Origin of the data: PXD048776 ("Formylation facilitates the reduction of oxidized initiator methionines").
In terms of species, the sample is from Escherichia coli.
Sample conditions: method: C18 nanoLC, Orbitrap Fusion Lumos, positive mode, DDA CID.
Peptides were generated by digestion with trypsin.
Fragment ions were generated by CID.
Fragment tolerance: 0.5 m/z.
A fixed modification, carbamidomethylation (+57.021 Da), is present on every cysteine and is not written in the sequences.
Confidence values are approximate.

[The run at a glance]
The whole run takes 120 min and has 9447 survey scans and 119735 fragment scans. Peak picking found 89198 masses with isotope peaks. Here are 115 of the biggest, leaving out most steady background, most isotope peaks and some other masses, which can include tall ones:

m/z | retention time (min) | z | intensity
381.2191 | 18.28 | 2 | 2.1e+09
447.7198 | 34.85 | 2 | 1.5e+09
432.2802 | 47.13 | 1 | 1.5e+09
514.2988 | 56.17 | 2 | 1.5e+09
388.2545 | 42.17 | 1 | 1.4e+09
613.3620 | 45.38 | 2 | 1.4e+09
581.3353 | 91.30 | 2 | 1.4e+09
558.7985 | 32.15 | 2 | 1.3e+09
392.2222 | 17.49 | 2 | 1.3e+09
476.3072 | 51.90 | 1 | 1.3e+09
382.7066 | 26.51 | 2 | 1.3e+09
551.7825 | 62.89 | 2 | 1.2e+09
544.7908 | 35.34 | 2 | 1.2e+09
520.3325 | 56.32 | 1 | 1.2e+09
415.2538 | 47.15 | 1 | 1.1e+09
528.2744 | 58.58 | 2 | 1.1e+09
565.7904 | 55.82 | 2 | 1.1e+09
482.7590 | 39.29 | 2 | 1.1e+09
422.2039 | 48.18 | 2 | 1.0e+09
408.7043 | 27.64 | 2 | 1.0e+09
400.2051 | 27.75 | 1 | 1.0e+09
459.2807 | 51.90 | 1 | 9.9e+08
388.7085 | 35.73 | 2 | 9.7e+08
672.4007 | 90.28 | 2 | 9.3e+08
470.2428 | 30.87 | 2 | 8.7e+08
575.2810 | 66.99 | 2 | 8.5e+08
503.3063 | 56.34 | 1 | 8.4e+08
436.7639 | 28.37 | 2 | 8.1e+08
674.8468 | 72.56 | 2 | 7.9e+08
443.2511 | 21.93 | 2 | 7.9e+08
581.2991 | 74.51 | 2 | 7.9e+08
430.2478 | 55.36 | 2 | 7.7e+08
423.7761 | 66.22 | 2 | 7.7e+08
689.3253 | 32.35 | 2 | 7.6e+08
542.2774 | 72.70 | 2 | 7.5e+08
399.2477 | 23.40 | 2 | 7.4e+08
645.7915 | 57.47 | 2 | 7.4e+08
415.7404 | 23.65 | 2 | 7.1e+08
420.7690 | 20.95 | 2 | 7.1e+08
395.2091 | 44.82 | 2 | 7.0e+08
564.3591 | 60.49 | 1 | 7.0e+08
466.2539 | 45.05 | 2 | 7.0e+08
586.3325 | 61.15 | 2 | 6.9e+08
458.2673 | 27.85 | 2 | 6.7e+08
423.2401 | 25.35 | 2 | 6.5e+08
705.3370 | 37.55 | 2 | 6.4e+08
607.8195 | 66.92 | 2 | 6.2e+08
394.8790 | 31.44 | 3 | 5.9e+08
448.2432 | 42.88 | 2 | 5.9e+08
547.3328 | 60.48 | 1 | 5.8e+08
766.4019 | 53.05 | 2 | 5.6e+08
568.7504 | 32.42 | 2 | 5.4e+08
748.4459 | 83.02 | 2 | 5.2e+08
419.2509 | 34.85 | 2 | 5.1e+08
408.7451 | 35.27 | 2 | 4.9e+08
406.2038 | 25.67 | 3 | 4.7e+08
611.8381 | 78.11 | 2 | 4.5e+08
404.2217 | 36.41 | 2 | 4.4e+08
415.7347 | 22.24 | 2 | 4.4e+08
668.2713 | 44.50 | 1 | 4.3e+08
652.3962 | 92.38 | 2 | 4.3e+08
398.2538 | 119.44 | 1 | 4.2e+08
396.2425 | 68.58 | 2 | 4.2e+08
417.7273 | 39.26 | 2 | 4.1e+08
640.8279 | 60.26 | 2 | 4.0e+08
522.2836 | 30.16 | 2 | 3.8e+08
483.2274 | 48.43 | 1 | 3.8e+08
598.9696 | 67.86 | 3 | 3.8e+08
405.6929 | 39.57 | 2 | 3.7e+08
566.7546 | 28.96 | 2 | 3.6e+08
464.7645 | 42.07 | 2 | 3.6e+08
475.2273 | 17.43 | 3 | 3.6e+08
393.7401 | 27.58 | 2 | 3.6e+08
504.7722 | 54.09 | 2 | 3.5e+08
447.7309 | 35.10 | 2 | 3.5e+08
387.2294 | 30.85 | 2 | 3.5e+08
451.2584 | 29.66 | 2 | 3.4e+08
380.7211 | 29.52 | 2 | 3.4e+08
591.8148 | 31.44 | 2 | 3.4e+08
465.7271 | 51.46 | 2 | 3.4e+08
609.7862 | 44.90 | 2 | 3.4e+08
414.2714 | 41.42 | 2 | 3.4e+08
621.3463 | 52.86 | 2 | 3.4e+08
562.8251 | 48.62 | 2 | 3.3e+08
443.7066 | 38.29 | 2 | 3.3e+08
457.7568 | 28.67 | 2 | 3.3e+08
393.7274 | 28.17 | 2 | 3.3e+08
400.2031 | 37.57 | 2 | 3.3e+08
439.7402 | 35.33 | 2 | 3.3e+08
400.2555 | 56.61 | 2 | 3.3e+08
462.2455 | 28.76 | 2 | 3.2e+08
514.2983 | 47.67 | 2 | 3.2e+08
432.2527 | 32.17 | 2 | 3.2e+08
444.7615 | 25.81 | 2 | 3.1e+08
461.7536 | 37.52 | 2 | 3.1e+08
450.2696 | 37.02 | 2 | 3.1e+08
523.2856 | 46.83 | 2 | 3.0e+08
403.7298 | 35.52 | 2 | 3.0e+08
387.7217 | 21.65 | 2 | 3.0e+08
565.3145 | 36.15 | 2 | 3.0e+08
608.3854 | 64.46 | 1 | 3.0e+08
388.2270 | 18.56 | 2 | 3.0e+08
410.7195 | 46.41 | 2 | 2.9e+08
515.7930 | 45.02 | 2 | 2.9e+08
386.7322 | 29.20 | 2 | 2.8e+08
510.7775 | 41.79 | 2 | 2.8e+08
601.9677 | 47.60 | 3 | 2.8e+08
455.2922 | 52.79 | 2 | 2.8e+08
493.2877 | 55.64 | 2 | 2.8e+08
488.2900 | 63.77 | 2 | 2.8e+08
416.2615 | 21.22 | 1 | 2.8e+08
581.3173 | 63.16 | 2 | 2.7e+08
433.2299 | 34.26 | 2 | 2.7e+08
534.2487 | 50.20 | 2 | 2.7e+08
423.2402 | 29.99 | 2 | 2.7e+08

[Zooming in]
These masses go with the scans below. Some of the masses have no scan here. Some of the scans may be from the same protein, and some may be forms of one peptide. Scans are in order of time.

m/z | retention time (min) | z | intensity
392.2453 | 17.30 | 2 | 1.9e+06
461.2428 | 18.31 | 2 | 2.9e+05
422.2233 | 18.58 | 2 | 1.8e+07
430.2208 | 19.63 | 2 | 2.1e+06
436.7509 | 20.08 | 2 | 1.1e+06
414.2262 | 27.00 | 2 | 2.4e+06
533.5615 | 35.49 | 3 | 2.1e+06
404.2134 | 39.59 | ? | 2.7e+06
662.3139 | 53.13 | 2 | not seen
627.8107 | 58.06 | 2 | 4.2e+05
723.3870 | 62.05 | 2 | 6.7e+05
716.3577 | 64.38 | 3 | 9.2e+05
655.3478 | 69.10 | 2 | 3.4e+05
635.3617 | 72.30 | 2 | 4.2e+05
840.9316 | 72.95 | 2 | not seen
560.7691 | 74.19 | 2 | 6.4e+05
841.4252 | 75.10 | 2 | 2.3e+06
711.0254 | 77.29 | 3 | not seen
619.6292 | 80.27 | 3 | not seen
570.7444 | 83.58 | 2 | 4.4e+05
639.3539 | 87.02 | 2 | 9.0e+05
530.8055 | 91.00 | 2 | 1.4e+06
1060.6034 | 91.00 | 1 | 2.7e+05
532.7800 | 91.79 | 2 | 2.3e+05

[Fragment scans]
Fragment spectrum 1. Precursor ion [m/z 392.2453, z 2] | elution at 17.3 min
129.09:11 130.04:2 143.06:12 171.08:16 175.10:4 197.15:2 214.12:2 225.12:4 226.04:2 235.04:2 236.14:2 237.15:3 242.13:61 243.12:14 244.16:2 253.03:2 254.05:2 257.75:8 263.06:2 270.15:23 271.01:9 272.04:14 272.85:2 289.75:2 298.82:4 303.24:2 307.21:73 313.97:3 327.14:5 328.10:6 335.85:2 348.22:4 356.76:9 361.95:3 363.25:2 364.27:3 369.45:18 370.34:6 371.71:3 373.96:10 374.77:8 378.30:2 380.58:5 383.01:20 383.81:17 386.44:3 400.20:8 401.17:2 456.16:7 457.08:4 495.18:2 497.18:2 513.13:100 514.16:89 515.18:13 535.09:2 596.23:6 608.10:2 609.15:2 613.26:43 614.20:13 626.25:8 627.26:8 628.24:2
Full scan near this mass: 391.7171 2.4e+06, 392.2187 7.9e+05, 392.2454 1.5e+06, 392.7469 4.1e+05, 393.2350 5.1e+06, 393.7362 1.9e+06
Possible peptides:
1) AVVNKPR 99%
From: Spermidine/putrescine import ATP-binding protein PotA (potA, P69876)
Peak labels: y1 175.10, y2 272.04, y3 400.20, y4 514.16, y4++ 257.75, y5 613.26, y5++ 307.21, y6++ 356.76, b2 171.08, b3 270.15, y5-NH3 596.23, a2 143.06, a3 242.13, y3 M+1 401.17, y4 M+1 515.18, y5 M+1 614.20

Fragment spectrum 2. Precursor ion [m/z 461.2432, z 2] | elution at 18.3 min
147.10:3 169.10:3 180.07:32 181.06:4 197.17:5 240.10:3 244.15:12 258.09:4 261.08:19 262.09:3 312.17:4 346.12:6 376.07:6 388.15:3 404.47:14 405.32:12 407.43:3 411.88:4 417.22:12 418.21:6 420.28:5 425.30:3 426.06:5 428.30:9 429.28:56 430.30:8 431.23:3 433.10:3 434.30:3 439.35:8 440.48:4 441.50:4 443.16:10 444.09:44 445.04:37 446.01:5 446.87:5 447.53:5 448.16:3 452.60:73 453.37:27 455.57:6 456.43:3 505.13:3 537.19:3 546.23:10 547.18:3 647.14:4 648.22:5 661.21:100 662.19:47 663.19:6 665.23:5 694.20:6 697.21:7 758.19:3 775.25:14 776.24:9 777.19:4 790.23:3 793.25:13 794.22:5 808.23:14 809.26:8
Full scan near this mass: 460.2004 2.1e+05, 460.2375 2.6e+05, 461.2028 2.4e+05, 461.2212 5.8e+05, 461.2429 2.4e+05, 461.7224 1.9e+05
Possible peptides:
1) LFREGGDK 99%
From: Periplasmic alpha-amylase (malS, P25718)
Peak labels: y1 147.10, y2 262.09, y4 376.07, y5 505.13, y6 661.21, y7 808.23, y7++ 404.47, b2 261.08, b3 417.22, b4 546.23, b7 775.25, y7-H2O 790.23, b7-NH3 758.19, y5-H2O++ or y2-H2O 244.15, b4 M+1 547.18, y6 M+1 662.19, y7 M+1 809.26

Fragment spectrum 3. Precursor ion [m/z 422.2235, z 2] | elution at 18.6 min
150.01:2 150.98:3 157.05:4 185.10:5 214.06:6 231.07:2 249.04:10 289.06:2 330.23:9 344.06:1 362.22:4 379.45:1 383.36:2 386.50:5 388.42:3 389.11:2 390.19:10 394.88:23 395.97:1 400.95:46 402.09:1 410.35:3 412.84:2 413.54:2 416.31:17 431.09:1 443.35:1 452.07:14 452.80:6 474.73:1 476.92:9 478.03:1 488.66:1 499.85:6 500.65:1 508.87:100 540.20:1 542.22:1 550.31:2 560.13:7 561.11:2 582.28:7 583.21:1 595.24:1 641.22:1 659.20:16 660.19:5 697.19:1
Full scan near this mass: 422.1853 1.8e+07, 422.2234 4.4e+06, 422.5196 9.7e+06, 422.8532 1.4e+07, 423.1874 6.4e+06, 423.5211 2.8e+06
Possible peptides:
1) ALVEM[Oxidation]HK 99%
From: Glucosamine-6-phosphate deaminase (nagB, P0A760)
Peak labels: y5 659.20, y5++ 330.23, b2 185.10, a2 157.05, y5 M+1 660.19

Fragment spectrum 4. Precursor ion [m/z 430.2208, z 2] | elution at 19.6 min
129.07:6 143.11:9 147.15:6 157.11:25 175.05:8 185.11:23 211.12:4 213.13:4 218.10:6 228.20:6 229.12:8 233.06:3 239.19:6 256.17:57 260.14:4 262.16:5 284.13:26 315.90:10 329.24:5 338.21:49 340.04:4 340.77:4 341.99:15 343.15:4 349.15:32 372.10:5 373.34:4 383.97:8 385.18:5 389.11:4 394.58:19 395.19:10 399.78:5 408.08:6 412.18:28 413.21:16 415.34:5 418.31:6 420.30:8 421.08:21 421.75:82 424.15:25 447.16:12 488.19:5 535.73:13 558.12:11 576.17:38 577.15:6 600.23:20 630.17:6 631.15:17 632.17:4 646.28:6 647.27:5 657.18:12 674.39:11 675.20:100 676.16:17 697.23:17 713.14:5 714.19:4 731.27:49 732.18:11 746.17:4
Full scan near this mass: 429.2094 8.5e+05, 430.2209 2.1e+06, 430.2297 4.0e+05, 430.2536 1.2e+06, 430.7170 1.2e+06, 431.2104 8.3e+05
Compared with scan 3, the neutral mass is about 15.99 Da heavier. Shared peaks include scan 3's b2. Shifted by that mass, divided by the ion's charge: that scan's y5 to 675.20, y5++ to 338.21.
Possible peptides:
1) ALVEM[Dioxidation]HK 85%
2) anything else 15%
From: Glucosamine-6-phosphate deaminase (nagB, P0A760)
Peak labels: y1 147.15, y3 447.16, y4 576.17, y5 675.20, y5++ 338.21, y6++ 394.58, b2 185.11, b4 413.21, y1-H2O 129.07, b4-H2O 395.19, a2 157.11, a3 256.17, y2 or b3 284.13, b5-H2O or y4-H2O 558.12, prec-H2O++ 421.08, y4 M+1 577.15, y5 M+1 676.16

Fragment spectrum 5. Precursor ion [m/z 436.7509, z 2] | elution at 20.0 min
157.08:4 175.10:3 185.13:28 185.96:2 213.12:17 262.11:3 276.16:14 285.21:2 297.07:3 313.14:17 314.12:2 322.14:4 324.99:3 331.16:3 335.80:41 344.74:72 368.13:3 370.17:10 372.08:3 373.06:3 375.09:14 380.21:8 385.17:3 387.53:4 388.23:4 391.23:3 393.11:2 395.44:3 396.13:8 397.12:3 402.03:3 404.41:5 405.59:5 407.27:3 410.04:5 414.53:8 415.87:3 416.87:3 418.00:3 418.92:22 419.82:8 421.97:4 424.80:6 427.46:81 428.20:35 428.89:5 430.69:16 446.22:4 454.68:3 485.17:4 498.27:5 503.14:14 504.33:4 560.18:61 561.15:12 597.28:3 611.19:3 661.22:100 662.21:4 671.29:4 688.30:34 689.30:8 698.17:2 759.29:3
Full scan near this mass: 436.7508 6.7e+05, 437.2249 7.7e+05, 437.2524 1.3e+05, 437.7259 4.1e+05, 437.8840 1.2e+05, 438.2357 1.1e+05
Possible peptides:
1) LAQGGAVTR 99%
From: 5'-3' exoribonuclease Rnm (yciV, A0A9Q6ZNP1)
Peak labels: y1 175.10, y2 276.16, y3 375.09, y4 446.22, y5 503.14, y6 560.18, y7 688.30, y7++ 344.74, y8 759.29, y8++ 380.21, b2 185.13, b3 313.14, b4 370.17, b6 498.27, b7 597.28, y7-NH3 671.29, y7-H2O++ 335.80, a3 285.21, prec-H2O++ 427.46, y5 M+1 504.33, y6 M+1 561.15, y7 M+1 689.30

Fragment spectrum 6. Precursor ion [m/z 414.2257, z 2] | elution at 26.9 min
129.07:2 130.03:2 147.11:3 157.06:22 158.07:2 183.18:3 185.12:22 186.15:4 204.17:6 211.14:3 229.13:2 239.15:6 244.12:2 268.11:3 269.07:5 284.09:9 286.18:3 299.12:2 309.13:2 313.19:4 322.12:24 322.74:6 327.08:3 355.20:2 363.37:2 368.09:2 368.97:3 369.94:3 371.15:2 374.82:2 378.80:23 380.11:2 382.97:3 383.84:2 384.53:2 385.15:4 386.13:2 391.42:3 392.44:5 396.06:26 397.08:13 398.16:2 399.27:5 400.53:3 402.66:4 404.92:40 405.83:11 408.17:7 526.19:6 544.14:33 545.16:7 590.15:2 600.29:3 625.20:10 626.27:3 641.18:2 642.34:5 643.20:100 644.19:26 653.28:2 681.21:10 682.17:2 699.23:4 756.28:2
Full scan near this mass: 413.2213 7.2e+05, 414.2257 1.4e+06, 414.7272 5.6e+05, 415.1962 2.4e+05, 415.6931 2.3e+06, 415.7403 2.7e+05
Relative to scan 3, this peptide measures about 16.00 Da lighter. Shared peaks include that scan's b2. Shifted by that mass, divided by the ion's charge: scan 3's y5 to 643.20, y5++ to 322.12.
Possible peptides:
1) ALVEMHK 95%
From: Glucosamine-6-phosphate deaminase (nagB, P0A760)
Peak labels: y1 147.11, y4 544.14, y5 643.20, y5++ 322.12, y6 756.28, y6++ 378.80, b2 185.12, b6 681.21, y1-H2O 129.07, y5-H2O 625.20, b4-NH3 396.06, a2 157.06, a4 385.15, y2 or b3 284.09, prec-H2O++ 404.92, y4 M+1 545.16, y5 M+1 644.19, b6 M+1 682.17

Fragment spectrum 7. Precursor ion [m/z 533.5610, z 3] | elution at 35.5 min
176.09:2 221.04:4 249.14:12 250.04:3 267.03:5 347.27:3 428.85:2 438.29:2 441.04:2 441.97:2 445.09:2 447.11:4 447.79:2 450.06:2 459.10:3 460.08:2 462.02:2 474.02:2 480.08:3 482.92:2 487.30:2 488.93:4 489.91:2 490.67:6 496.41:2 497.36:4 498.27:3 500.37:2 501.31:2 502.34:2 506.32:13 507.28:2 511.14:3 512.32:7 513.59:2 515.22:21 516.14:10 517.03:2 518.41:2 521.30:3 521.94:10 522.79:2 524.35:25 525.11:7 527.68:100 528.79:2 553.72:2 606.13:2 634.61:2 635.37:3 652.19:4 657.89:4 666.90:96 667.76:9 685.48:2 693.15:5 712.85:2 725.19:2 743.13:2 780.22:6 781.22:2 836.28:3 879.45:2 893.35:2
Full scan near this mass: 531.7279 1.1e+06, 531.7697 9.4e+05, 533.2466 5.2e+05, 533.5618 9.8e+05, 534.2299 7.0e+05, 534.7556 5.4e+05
Possible peptides:
1) EHPESYYSFM[Oxidation]HR 99%
From: Glucosamine-6-phosphate deaminase (nagB, P0A760)
Peak labels: y3 459.10, y6++ 428.85, y10++ 666.90, b2 267.03, b8++ 497.36, b11++ 712.85, b2-H2O 249.14, prec-H2O+++ 527.68

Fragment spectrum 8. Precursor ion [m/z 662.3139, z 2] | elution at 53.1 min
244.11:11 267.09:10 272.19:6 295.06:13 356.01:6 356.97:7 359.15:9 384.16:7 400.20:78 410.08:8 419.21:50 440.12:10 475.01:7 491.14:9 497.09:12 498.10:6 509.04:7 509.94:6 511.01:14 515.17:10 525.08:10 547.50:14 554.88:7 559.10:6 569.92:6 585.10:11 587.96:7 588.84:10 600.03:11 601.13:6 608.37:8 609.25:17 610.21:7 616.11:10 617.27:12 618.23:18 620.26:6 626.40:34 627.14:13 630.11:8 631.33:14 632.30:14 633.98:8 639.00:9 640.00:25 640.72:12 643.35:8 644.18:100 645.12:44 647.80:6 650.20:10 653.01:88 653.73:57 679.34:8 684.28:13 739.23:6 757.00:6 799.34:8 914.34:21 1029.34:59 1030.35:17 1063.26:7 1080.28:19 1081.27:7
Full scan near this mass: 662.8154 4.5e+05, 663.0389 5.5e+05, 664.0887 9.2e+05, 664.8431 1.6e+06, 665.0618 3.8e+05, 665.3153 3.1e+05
Possible peptides:
1) FFDN[Deamidated]DVNQVPK 99%
From: Glucosamine-6-phosphate deaminase (nagB, P0A760)
Peak labels: y2 244.11, y5 585.10, y6 684.28, y7 799.34, y7++ 400.20, y8 914.34, y9 1029.34, y9++ 515.17, y10++ 588.84, b2 295.06, b3 410.08, b4 525.08, b5 640.00, b6 739.23, b9 1080.28, b9-NH3 1063.26, a2 267.09, a4 497.09, prec-H2O++ 653.01, y9 M+1 1030.35, b9 M+1 1081.27

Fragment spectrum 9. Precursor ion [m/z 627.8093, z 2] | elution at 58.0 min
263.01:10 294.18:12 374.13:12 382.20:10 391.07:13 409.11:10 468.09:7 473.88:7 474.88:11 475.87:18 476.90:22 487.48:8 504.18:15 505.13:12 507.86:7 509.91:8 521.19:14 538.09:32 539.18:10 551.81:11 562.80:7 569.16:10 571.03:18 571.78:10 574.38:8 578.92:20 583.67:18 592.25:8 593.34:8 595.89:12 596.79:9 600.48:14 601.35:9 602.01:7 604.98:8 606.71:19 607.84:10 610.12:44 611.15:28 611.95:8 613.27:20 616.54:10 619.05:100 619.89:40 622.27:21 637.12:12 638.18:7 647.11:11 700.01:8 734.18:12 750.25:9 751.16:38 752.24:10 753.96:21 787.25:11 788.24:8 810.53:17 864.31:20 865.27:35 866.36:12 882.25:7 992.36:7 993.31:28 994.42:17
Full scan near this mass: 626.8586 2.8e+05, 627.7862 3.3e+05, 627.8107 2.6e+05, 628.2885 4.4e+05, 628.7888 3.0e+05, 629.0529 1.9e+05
Possible peptides:
1) M[Dioxidation]VQLETFAQR 90%
From: Spermidine/putrescine import ATP-binding protein PotA (potA, P69876)
Peak labels: y3 374.13, y4 521.19, y5 622.27, y6 751.16, y8 992.36, b2 263.01, b3 391.07, b4 504.18, b6 734.18, y7 or b7-NH3 864.31, prec-H2O++ 619.05, y6 M+1 752.24

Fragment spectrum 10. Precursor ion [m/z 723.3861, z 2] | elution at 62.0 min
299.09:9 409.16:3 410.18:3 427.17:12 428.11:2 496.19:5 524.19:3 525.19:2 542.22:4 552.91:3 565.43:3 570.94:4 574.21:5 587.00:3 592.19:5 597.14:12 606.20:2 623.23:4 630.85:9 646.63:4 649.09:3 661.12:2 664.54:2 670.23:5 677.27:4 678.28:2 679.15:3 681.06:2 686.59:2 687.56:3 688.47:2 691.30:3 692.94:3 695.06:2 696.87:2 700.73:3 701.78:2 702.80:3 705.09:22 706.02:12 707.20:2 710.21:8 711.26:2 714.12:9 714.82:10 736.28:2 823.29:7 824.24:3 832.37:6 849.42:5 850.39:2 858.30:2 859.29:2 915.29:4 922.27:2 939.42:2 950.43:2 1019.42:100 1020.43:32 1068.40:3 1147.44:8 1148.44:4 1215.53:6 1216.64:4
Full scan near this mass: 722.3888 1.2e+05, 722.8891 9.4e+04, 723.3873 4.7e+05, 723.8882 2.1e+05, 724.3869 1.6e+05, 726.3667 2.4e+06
Possible peptides:
1) ANLQPVLITGM[Dioxidation]EK 85%
2) anything else 15%
From: Thioredoxin reductase (trxB, P0A9P5)
Peak labels: y5 597.14, y6 710.21, y7 823.29, y9 1019.42, y10 1147.44, y10++ 574.21, y11++ 630.85, b3 299.09, b4 427.17, b5 524.19, b6 623.23, b7 736.28, b8 849.42, b9 950.43, b4-H2O 409.16, b4-NH3 410.18, b6-NH3 606.20, b8-NH3 832.37, prec-H2O++ 714.12, b4 M+1 428.11, y6 M+1 711.26, y7 M+1 824.24, b8 M+1 850.39, y9 M+1 1020.43, y10 M+1 1148.44

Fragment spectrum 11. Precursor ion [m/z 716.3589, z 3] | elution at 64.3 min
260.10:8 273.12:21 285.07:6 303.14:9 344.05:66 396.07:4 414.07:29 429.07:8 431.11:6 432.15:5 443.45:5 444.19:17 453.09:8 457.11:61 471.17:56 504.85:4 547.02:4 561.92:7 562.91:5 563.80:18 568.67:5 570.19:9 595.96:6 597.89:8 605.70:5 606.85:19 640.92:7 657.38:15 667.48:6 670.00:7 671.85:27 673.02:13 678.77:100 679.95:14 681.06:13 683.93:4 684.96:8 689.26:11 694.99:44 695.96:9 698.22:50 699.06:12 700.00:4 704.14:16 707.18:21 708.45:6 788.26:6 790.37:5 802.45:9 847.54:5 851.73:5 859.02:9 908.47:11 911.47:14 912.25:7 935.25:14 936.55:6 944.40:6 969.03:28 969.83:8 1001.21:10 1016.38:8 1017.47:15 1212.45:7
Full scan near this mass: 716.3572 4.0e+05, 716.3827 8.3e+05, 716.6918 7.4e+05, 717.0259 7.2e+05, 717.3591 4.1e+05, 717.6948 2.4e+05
Possible peptides:
1) LPN[Deamidated]GANYGFPVSTM[Oxidation]HIVANK 90%
2) LPNGAN[Deamidated]YGFPVSTM[Oxidation]HIVANK 10%
The peaks do not settle the modification site.
From: Glycine betaine/proline betaine-binding periplasmic protein (proX, P0AFM3)
Peak labels under the best match: y4 431.11, y9 1016.38, y11 1212.45, y11++ 606.85, y14++ 790.37, y15++ 847.54, y18++ 969.03, y19++ 1017.47, y19+++ 678.77, b8 788.26, b15++ 802.45, b16++ 859.02, b17++ 908.47, b19++ 1001.21, y11-H2O++ 597.89, y17++ or y8-H2O 911.47, b9 or b18-H2O++ 935.25

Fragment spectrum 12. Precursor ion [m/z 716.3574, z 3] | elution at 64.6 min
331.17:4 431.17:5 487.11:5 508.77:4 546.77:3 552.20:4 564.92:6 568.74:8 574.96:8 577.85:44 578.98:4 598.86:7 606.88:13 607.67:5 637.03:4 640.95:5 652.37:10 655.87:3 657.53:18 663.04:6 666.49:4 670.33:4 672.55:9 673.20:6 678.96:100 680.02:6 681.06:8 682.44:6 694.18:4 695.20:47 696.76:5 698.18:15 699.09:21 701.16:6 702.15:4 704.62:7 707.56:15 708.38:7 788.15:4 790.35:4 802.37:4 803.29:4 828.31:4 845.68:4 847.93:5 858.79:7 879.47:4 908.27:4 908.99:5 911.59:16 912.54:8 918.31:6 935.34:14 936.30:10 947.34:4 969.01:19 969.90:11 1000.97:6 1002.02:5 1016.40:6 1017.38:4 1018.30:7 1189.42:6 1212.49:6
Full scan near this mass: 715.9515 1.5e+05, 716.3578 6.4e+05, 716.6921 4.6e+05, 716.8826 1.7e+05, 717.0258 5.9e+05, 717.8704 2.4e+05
Possible peptides:
1) LPNGAN[Deamidated]YGFPVSTM[Oxidation]HIVANK 50%
2) LPN[Deamidated]GANYGFPVSTM[Oxidation]HIVANK 45%
The peaks do not settle the modification site.
From: Glycine betaine/proline betaine-binding periplasmic protein (proX, P0AFM3)
Peak labels under the best match: y4 431.17, y7 828.31, y9 1016.40, y11 1212.49, y11++ 606.88, y14++ 790.35, y15++ 847.93, y18++ 969.01, y19+++ 678.96, b8 788.15, b9 935.34, b15++ 802.37, b19++ 1000.97, b9-NH3 918.31, y17++ or y8-H2O 911.59, b9 M+1 936.30

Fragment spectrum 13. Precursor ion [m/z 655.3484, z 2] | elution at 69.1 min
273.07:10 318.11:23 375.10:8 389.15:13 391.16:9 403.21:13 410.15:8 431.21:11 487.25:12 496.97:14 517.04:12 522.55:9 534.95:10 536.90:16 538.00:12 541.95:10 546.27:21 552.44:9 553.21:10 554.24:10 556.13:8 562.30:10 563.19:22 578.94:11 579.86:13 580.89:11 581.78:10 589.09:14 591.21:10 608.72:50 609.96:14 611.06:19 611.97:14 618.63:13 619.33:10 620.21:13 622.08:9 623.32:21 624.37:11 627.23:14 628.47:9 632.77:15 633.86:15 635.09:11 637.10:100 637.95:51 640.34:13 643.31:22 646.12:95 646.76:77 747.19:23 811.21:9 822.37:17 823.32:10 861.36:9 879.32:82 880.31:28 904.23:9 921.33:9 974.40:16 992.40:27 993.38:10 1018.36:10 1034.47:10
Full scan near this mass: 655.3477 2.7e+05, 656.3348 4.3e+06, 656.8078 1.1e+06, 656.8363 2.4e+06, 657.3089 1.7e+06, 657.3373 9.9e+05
Possible peptides:
1) FAVIGTNW[Dioxidation]ITR 85%
2) anything else 15%
From: Uncharacterized oxidoreductase YgjR (ygjR, P42599)
Peak labels: y3 389.15, y6 822.37, y7 879.32, y8 992.40, y9++ 546.27, b3 318.11, b4 431.21, b8 921.33, b9 1034.47, y7-H2O 861.36, y8-H2O 974.40, a4 403.21, prec-H2O++ 646.12, y6 M+1 823.32, y7 M+1 880.31, y8 M+1 993.38

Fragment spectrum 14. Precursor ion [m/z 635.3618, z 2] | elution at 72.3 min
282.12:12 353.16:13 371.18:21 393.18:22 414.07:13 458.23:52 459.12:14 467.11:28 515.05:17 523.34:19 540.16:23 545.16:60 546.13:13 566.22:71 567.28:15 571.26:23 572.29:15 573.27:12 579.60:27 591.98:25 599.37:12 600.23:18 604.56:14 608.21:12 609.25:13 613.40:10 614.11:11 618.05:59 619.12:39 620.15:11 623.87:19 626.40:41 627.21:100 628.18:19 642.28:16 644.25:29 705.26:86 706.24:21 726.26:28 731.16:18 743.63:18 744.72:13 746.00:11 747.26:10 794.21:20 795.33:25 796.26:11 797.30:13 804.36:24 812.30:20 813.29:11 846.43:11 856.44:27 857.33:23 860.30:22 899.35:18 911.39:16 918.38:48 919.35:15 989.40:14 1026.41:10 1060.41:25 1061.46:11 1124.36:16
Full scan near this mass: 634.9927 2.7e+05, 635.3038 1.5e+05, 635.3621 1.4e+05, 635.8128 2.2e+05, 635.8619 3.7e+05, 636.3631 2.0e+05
Possible peptides:
1) NEGITLALSPVR 99%
From: Aminodeoxychorismate lyase (pabC, P28305)
Peak labels: y3 371.18, y4 458.23, y5 571.26, y6 642.28, y8 856.44, y10 1026.41, b4 414.07, b5 515.05, b8 812.30, b9 899.35, y3-H2O 353.16, b8-NH3 795.33, prec-H2O++ 626.40, prec-NH3++ 627.21, y4 M+1 459.12, b8-NH3 M+1 796.26, b8 M+1 813.29

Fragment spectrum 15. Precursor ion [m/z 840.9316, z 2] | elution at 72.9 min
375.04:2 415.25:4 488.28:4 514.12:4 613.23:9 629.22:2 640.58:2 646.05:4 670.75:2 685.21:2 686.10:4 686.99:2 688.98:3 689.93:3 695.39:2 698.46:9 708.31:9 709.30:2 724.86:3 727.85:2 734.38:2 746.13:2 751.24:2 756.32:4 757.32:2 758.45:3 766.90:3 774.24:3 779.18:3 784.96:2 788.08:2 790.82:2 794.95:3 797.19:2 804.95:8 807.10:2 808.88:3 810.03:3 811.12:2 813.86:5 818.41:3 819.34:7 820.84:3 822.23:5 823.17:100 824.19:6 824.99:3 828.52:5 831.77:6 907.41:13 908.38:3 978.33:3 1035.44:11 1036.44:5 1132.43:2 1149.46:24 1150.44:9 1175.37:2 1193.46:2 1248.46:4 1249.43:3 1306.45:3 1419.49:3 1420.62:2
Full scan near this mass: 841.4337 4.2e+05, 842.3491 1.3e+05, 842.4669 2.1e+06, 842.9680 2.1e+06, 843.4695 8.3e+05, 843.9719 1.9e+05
Possible peptides:
1) EGVFVNGAAQGYLIDK 99%
From: Glycine betaine/proline betaine-binding periplasmic protein (proX, P0AFM3)
Peak labels: y3 375.04, y4 488.28, y6 708.31, y8 907.41, y10 1035.44, y11 1149.46, y13++ 698.46, b8 774.24, b12 1193.46, b13 1306.45, y7-H2O 818.41, y7-NH3 819.34, y11-NH3 1132.43, b4-H2O 415.25, b5-H2O 514.12, b6-NH3 629.22, b7-H2O 685.21, b8-H2O 756.32, b12-H2O 1175.37, y6 M+1 709.30, y8 M+1 908.38, y10 M+1 1036.44, y11 M+1 1150.44

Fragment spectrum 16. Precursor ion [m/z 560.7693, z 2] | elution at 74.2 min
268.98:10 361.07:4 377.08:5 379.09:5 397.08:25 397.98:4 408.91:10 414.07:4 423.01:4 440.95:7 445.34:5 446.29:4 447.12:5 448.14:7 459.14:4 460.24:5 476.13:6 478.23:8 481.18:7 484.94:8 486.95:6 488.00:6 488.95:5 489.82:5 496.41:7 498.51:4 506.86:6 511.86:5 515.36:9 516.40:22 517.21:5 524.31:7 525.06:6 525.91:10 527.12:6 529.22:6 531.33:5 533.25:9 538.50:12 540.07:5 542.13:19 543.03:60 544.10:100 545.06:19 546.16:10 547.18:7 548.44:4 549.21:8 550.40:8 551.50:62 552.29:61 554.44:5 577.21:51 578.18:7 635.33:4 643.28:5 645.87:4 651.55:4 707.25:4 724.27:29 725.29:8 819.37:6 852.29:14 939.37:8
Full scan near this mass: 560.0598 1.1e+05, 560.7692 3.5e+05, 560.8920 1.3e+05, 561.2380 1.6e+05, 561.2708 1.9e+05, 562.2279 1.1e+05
Possible peptides:
1) YVNTVFQSY 99%
From: Spermidine/putrescine import ATP-binding protein PotA (potA, P69876)
Peak labels: y2 268.98, y3 397.08, y4 544.10, y5 643.28, b3 377.08, b4 478.23, b5 577.21, b6 724.27, b7 852.29, y3-H2O 379.09, b6-NH3 707.25, a5 549.21, prec-H2O++ 551.50, y3 M+1 397.98, y4 M+1 545.06, b5 M+1 578.18, b6 M+1 725.29

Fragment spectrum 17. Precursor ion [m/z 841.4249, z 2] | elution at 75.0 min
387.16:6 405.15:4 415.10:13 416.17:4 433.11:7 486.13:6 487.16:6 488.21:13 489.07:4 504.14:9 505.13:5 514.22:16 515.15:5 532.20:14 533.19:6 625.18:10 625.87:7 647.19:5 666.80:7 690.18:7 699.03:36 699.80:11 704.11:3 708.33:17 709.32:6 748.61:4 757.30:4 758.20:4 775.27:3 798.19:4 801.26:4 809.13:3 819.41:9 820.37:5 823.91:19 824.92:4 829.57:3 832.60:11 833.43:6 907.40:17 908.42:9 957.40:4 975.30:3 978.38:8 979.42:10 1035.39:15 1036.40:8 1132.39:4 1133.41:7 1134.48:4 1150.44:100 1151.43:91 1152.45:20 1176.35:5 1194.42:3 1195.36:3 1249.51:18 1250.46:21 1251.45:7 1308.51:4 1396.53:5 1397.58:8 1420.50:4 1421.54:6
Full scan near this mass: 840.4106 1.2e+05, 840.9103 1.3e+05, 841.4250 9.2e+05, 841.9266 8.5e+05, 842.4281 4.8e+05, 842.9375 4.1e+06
Against scan 15, this peptide measures about 0.99 Da heavier. Shared peaks include that scan's y4, y6, y8 and y10.
Possible peptides:
1) EGVFVN[Deamidated]GAAQGYLIDK 99%
From: Glycine betaine/proline betaine-binding periplasmic protein (proX, P0AFM3)
Peak labels: y4 488.21, y6 708.33, y8 907.40, y9 978.38, y10 1035.39, y11 1150.44, y12 1249.51, y12++ 625.18, y13 1396.53, y13++ 699.03, b4 433.11, b5 532.20, b6 647.19, b7 704.11, b8 775.27, b12 1194.42, b14 1420.50, y7-NH3 819.41, y11-H2O 1132.39, y11-NH3 1133.41, b4-H2O 415.10, b5-H2O 514.22, b8-H2O 757.30, b8-NH3 758.20, b10-NH3 957.40, b12-H2O 1176.35, a4 405.15, a5 504.14, prec-H2O++ 832.60, b4-H2O M+1 416.17, y4 M+1 489.07, b5 M+1 533.19, y6 M+1 709.32, y7-NH3 M+1 820.37, y8 M+1 908.42, y10 M+1 1036.40, y11-NH3 M+1 1134.48, y11 M+1 1151.43

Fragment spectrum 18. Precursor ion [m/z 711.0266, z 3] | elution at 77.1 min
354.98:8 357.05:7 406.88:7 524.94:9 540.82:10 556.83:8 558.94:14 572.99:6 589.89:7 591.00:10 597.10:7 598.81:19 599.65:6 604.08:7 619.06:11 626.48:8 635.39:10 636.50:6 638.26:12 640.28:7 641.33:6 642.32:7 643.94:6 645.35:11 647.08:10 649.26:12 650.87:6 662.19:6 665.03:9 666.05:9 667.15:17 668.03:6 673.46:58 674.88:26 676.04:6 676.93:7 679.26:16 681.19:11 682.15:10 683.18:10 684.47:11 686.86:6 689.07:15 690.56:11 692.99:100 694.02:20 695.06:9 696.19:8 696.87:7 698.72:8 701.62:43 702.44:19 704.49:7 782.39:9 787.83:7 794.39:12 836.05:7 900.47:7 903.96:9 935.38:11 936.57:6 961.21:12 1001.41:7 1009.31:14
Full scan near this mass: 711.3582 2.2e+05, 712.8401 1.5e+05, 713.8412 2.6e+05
Possible peptides:
1) LPNGAN[Deamidated]YGFPVSTMHIVANK 40%
2) LPN[Deamidated]GANYGFPVSTMHIVANK 40%
3) anything else 20%
The peaks do not settle the modification site.
From: Glycine betaine/proline betaine-binding periplasmic protein (proX, P0AFM3), if the peptide is right
Peak labels under the best match: y11++ 598.81, y14++ 782.39, y17++ 903.96, y18++ 961.21, y19+++ 673.46, b9 935.38, b17++ 900.47, b15++ or y7-H2O 794.39, b9 M+1 936.57

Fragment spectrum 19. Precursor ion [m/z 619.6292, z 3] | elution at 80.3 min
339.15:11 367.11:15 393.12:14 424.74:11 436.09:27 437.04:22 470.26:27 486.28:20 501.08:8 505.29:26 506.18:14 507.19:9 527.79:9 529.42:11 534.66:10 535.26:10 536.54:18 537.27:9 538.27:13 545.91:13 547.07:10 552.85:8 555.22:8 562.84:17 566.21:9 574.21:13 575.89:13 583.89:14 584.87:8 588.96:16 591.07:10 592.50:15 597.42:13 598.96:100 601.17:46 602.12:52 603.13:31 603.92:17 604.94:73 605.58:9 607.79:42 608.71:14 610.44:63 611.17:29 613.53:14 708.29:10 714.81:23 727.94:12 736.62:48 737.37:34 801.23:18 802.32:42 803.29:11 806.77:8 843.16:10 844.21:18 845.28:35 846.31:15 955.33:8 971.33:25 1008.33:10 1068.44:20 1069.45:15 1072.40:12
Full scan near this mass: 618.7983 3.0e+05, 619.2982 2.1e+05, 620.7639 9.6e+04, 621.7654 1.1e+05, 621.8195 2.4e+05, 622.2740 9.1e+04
Possible peptides: unknown

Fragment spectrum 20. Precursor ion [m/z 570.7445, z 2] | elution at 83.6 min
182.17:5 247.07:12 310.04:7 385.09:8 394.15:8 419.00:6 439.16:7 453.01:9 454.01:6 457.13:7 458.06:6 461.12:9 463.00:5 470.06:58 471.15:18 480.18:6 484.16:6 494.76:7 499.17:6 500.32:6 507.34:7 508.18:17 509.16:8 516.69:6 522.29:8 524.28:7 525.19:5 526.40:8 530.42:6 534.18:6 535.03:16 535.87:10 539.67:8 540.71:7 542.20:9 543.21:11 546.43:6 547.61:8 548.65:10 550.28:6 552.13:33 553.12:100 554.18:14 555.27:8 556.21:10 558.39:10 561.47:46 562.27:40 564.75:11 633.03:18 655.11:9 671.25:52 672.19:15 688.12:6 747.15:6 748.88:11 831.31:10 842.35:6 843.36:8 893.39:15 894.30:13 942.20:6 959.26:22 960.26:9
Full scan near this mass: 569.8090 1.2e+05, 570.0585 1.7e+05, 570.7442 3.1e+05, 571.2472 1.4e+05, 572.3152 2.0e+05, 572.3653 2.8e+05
Possible peptides:
1) VFFNYCQY 99%
From: Uncharacterized oxidoreductase YgjR (ygjR, P42599)
Peak labels: y2 310.04, y3 470.06, y4 633.03, y5 747.15, y6 894.30, b2 247.07, b3 394.15, b4 508.18, b5 671.25, b6 831.31, b7 959.26, y3-NH3 453.01, a4 480.18, prec-H2O++ 561.47, y3 M+1 471.15, b4 M+1 509.16, b5 M+1 672.19, b7 M+1 960.26

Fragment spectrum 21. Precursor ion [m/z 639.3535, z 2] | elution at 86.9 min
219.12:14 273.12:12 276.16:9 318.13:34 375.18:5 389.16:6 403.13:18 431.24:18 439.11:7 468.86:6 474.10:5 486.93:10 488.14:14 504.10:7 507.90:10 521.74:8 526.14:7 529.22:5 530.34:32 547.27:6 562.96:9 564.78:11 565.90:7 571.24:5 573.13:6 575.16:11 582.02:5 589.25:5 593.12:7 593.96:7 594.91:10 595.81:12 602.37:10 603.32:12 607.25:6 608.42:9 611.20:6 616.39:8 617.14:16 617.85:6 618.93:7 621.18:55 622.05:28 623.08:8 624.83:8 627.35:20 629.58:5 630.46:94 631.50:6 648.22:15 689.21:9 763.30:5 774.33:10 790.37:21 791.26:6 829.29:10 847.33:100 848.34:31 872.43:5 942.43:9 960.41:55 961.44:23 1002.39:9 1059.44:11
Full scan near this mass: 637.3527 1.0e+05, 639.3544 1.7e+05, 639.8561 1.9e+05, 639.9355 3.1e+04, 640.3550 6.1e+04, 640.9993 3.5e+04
Relative to scan 13, the neutral mass is about 31.99 Da lighter. Shared peaks include scan 13's b3, b4 and y3. Moved by the same mass, divided by the ion's charge: scan 13's b9 to 1002.39, y6 to 790.37, y7 to 847.33, y8 to 960.41, y9++ to 530.34.
Possible peptides:
1) FAVIGTNWITR 99%
From: Uncharacterized oxidoreductase YgjR (ygjR, P42599)
Peak labels: y2 276.16, y3 389.16, y4 575.16, y5 689.21, y6 790.37, y7 847.33, y8 960.41, y9 1059.44, y9++ 530.34, b2 219.12, b3 318.13, b4 431.24, b5 488.14, b6 589.25, b9 1002.39, y7-H2O 829.29, y8-H2O 942.43, b6-H2O 571.24, b8-NH3 872.43, a4 403.13, prec-H2O++ 630.46, y6 M+1 791.26, y7 M+1 848.34, y8 M+1 961.44

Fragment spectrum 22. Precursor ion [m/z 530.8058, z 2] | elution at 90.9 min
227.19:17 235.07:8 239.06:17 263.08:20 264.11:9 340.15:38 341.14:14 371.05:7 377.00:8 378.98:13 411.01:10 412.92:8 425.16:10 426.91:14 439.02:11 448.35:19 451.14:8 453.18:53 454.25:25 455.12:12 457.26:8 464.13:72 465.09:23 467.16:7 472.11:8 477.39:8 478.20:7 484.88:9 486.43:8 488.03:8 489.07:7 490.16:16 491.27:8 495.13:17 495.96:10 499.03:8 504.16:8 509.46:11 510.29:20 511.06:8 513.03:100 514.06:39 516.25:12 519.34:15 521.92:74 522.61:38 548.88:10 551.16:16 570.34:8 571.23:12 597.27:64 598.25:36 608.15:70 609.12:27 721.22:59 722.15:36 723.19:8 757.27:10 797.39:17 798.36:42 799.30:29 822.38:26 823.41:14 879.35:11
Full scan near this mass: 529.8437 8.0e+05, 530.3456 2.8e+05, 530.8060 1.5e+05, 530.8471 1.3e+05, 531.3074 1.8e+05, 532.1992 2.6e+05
Possible peptides:
1) LLILGSGPAGY 99%
From: Thioredoxin reductase (trxB, P0A9P5)
Peak labels: y2 239.06, y5 464.13, y6 551.16, y7 608.15, y8 721.22, b2 227.19, b3 340.15, b4 453.18, b5 510.29, b6 597.27, b9 822.38, b10 879.35, a4 425.16, prec-H2O++ 521.92, y5 M+1 465.09, y7 M+1 609.12, y8 M+1 722.15, b9 M+1 823.41

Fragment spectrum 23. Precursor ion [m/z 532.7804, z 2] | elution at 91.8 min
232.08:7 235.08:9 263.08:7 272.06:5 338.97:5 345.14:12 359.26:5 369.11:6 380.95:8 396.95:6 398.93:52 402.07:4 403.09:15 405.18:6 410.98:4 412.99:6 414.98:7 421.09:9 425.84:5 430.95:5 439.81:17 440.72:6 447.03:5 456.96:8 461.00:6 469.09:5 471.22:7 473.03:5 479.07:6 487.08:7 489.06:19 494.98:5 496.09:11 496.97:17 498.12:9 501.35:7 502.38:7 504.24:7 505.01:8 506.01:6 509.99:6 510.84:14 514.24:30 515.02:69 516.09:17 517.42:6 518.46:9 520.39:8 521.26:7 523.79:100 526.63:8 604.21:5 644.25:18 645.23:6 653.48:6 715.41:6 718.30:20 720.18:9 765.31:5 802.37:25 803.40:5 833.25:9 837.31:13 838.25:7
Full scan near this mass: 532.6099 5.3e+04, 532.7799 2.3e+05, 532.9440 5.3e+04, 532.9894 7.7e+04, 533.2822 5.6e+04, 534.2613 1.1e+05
Possible peptides:
1) DFSALWIGR 98%
From: High-affinity choline transport protein (betT, P0ABD0)
Peak labels: y2 232.08, y3 345.14, y5 644.25, y6 715.41, y7 802.37, b2 263.08, b4 421.09, b6 720.18, b7 833.25, b4-H2O 403.09, a2 235.08, prec-H2O++ 523.79, y5 M+1 645.23, y7 M+1 803.40

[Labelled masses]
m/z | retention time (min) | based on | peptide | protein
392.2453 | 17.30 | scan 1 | AVVNKPR | potA
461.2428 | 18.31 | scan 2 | LFREGGDK | malS
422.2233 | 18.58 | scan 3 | ALVEM[Oxidation]HK | nagB
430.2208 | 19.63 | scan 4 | ALVEM[Dioxidation]HK | nagB
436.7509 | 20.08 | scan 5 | LAQGGAVTR | yciV
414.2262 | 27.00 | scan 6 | ALVEMHK | nagB
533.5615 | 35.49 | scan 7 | EHPESYYSFM[Oxidation]HR | nagB
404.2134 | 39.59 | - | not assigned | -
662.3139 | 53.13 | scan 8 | FFDN[Deamidated]DVNQVPK | nagB
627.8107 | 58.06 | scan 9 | M[Dioxidation]VQLETFAQR | potA
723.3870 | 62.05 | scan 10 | ANLQPVLITGM[Dioxidation]EK | trxB
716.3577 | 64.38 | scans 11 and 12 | LPN[Deamidated]GANYGFPVSTM[Oxidation]HIVANK (site uncertain) | proX
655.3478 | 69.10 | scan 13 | FAVIGTNW[Dioxidation]ITR | ygjR
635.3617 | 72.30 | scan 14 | NEGITLALSPVR | pabC
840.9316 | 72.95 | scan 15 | EGVFVNGAAQGYLIDK | proX
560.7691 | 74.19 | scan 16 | YVNTVFQSY | potA
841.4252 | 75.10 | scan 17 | EGVFVN[Deamidated]GAAQGYLIDK | proX
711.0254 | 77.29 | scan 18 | LPNGAN[Deamidated]YGFPVSTMHIVANK (only a guess) | proX, if the peptide is right
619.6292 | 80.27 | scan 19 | not assigned | -
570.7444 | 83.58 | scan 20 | VFFNYCQY | ygjR
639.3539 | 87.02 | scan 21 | FAVIGTNWITR | ygjR
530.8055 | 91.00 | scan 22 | LLILGSGPAGY | trxB
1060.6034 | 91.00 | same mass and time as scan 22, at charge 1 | LLILGSGPAGY | trxB
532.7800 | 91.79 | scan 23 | DFSALWIGR | betT

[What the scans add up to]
- Scans 1, 9 and 16: 3 peptides of Spermidine/putrescine import ATP-binding protein PotA (potA, P69876). These scans cover residues 90-98, 134-143 and 161-167 of its 378 residues.
- Scans 3, 4, 6, 7 and 8: 3 peptides of Glucosamine-6-phosphate deaminase (nagB, P0A760). These scans cover residues 51-57, 80-91 and 173-183 of its 266 residues.
- Scans 10 and 22: 2 peptides of Thioredoxin reductase (trxB, P0A9P5). These scans cover residues 9-19 and 28-40 of its 321 residues.
- Scans 11, 12, 15 and 17: 2 peptides of Glycine betaine/proline betaine-binding periplasmic protein (proX, P0AFM3). These scans cover residues 106-121 and 244-263 of its 330 residues. Scan 18 may belong here too.
- Scans 13, 20 and 21: 2 peptides of Uncharacterized oxidoreductase YgjR (ygjR, P42599). These scans cover residues 4-14 and 145-152 of its 328 residues.